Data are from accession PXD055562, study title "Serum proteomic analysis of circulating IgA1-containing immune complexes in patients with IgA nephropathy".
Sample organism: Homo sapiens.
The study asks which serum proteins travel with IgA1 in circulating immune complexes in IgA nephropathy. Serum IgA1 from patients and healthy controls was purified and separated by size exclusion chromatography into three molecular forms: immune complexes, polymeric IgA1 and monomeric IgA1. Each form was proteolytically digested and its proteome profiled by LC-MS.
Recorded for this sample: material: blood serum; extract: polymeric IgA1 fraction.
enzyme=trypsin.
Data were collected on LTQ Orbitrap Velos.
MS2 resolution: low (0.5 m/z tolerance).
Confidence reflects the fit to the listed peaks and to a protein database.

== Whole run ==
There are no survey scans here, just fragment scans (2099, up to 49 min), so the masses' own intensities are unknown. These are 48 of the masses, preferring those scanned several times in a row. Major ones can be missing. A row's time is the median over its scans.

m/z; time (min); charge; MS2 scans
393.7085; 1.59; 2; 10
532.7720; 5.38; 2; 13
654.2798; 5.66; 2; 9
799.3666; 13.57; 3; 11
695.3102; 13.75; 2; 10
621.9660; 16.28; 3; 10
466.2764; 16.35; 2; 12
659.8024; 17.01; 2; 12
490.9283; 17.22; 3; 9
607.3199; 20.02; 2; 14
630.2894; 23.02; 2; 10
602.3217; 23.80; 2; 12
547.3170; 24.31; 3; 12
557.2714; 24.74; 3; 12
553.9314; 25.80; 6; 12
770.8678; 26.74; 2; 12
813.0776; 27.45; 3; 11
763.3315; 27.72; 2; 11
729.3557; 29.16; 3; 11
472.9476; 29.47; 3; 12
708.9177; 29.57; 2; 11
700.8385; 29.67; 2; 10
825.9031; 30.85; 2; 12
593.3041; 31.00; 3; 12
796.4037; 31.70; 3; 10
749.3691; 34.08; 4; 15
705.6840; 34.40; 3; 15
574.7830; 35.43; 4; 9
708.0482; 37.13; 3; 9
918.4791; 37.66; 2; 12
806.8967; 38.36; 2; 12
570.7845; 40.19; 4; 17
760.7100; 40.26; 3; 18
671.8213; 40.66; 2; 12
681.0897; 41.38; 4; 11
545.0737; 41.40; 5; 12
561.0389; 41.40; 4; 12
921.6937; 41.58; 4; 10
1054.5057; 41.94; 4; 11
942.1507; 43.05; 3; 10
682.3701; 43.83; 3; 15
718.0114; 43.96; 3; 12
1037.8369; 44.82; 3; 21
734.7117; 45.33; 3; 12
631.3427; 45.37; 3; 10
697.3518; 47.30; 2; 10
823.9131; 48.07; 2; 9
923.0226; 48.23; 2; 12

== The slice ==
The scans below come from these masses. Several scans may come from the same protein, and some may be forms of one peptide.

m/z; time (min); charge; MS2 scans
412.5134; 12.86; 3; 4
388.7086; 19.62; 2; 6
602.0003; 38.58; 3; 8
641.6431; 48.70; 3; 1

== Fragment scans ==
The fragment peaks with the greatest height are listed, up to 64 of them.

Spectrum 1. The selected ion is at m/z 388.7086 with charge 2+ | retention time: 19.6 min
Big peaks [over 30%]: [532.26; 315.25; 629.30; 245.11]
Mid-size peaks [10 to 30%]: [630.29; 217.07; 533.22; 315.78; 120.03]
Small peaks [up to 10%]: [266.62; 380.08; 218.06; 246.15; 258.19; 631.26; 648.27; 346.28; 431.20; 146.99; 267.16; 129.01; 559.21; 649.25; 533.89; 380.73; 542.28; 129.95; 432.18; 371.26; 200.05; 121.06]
Peak assignments:
532.26  y5
266.62  y5++
245.11  b2 +MI
217.07  a2
533.22  y5 M+1
Match: MIANTAR
Reliability: 0.55
Could also be: M(+15.99)SARAPK (0.10)
The evidence is split between these peptides.
Protein: Rap guanine nucleotide exchange factor 4 (RAPGEF4, Q8WZA2), if the peptide is right

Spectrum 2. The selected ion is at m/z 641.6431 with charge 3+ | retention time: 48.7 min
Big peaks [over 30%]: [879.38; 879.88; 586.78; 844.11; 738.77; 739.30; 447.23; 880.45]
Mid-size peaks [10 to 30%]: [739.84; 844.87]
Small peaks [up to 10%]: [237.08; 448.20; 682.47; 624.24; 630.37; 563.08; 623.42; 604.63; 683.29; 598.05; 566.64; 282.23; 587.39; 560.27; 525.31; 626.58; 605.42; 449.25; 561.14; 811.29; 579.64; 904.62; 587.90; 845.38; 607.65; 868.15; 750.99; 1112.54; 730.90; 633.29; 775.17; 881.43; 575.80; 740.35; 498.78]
Peak assignments:
563.08  y4
738.77  y12++
447.23  b4
624.24  b11++
879.88  b15-H2O++
448.20  b4 M+1
Match: DDESNLVEEKSNM(+15.99)IRK
Reliability: 0.90
Protein: Kinesin light chain 1 (KLC1, Q07866)

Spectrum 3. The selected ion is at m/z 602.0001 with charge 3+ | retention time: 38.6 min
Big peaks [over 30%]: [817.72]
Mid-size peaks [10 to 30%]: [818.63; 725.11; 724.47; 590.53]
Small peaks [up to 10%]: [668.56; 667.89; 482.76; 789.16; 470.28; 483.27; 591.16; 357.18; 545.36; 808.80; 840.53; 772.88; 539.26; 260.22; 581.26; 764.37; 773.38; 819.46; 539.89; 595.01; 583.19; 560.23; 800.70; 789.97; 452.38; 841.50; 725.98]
Peak assignments:
482.76  y8++
539.26  y9++ +L
667.89  y11++ +QE
724.47  y12++ +L
789.16  y13++ +E
817.72  y14++ +G
357.18  b4
470.28  b5 +L
840.53  b8 +QEL
772.88  b14++
841.50  b8 M+1
Match: GLGELQELYLKGNELK
Reliability: 0.99
Protein: Platelet glycoprotein Ib alpha chain (GP1BA, P07359)

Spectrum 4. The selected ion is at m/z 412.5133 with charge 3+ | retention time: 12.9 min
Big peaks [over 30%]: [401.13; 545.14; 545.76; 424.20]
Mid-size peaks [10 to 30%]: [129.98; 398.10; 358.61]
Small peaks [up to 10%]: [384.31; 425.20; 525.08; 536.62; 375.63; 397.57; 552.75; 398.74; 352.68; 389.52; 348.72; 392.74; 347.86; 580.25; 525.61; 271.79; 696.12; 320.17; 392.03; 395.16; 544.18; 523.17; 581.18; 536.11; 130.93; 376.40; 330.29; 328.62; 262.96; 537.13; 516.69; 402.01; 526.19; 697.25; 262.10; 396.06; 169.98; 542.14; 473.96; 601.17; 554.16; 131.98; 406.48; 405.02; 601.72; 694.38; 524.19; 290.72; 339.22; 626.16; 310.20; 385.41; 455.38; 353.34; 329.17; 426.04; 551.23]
Peak assignments:
424.20  y3 +NYK
523.17  y4 +V
580.25  y5 +G
347.86  y6++ +N
328.62  b5++
545.14  b9++
129.98  y1-NH3
398.10  b7-NH3++ or b7-H2O++
525.08  y9++ or b4-NH3
425.20  y3 M+1
524.19  y4 M+1
Match: WCHDNGVNYK
Reliability: 0.99
Protein: Fibronectin (FN1, P02751)

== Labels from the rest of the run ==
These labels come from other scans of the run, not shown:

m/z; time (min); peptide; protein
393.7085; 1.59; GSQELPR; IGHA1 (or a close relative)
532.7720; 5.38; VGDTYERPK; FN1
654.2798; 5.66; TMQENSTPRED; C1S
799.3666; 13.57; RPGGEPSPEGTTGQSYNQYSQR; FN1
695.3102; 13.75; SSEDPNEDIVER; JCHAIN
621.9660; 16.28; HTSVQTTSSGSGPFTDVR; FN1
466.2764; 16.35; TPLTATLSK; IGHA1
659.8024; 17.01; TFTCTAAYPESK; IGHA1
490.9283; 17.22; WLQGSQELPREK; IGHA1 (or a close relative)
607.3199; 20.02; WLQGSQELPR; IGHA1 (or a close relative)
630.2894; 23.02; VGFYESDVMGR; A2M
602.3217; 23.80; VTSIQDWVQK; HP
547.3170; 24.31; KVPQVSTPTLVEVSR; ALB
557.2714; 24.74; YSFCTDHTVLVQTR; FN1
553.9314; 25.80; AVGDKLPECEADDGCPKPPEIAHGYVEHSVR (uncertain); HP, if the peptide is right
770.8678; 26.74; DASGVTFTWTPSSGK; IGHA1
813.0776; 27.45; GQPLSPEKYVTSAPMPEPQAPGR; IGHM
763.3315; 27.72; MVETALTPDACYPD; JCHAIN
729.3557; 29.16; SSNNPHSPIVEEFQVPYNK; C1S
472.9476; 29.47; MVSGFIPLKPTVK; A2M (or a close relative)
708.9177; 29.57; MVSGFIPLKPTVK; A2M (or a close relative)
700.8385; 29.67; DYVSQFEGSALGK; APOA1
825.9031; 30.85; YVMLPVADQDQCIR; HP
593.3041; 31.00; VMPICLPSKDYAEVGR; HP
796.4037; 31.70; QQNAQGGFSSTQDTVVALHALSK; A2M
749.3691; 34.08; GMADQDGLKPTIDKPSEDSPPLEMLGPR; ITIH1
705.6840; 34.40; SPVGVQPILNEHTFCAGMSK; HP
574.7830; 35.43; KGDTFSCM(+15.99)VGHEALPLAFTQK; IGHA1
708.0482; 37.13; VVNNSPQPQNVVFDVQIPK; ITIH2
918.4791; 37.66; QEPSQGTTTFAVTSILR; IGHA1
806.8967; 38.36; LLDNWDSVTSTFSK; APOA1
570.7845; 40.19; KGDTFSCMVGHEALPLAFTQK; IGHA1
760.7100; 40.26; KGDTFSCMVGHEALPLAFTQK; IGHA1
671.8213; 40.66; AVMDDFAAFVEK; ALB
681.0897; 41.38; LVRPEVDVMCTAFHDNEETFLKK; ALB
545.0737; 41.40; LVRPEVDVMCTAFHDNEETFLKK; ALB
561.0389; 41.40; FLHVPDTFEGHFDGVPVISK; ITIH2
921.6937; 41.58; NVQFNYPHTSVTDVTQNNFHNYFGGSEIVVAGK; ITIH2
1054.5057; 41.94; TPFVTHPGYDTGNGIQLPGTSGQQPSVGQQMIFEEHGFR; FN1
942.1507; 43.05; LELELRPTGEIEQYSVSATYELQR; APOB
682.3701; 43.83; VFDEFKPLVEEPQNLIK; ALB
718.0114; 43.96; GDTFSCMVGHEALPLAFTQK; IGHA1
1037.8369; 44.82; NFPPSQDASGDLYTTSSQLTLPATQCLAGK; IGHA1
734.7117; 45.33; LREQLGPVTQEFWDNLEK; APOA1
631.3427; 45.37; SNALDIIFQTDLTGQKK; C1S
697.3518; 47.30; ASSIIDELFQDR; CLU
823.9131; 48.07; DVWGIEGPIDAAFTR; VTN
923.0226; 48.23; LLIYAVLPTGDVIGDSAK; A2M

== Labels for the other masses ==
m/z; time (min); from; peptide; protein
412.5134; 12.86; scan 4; WCHDNGVNYK; FN1
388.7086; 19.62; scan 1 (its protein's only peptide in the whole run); MIANTAR (uncertain); RAPGEF4, if the peptide is right (rests on one peptide)
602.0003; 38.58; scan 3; GLGELQELYLKGNELK; GP1BA
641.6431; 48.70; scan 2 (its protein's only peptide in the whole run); DDESNLVEEKSNM(+15.99)IRK; KLC1 (rests on one peptide)